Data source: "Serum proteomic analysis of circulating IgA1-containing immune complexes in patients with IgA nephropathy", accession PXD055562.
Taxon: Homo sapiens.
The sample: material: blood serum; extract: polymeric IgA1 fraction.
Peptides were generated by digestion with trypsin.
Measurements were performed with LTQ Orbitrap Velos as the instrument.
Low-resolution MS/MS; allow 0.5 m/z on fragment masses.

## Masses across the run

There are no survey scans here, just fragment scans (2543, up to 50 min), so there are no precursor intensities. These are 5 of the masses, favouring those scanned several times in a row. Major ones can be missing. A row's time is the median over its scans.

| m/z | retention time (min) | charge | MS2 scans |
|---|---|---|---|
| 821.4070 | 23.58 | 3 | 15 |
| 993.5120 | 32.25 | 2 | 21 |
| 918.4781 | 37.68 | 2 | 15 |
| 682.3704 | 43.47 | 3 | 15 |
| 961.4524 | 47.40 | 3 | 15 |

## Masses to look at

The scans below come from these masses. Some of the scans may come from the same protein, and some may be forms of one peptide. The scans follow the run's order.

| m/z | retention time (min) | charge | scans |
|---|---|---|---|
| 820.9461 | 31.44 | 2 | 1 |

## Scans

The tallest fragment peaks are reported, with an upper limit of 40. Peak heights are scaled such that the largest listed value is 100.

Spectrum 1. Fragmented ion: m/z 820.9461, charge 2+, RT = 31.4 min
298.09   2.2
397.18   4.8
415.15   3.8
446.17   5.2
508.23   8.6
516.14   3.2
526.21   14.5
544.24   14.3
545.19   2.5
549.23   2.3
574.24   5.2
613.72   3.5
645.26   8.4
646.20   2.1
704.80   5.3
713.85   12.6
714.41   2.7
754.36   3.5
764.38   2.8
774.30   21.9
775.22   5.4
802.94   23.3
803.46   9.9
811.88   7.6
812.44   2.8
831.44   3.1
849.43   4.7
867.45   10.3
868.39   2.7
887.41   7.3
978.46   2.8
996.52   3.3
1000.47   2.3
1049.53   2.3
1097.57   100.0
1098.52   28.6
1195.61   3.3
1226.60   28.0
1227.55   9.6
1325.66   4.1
Sequence: LLGMEDDIPLRRGR
Probability correct: 90%
Fragment annotation: 397.18 is b4-H2O+ | 415.15 is b4+ | 516.14 is a5+ | 526.21 is b5-H2O+ | 544.24 is b5+ or y4+ | 549.23 is y9++ | 613.72 is y10++ | 754.36 is y6+ | 764.38 is y13++ | 774.30 is b7+ | 775.22 is b7+ M+1 | 811.88 is parent-H2O++ | 849.43 is y7-H2O+ | 867.45 is y7+ | 868.39 is y7+ M+1 | 887.41 is b8+ | 1097.57 is y9+ | 1098.52 is y9+ M+1 | 1226.60 is y10+ | 1227.55 is y10+ M+1

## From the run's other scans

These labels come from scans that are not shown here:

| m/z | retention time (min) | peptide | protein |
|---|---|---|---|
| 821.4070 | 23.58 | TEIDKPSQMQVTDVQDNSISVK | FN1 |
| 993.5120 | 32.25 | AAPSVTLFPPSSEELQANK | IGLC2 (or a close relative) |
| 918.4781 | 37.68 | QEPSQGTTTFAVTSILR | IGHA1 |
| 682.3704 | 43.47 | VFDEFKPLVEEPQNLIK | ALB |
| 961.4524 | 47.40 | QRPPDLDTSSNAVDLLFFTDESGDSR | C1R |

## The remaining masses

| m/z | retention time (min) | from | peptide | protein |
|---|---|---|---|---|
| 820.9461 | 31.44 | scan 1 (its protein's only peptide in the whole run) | LLGMEDDIPLRRGR | TRPM3 (rests on one peptide) |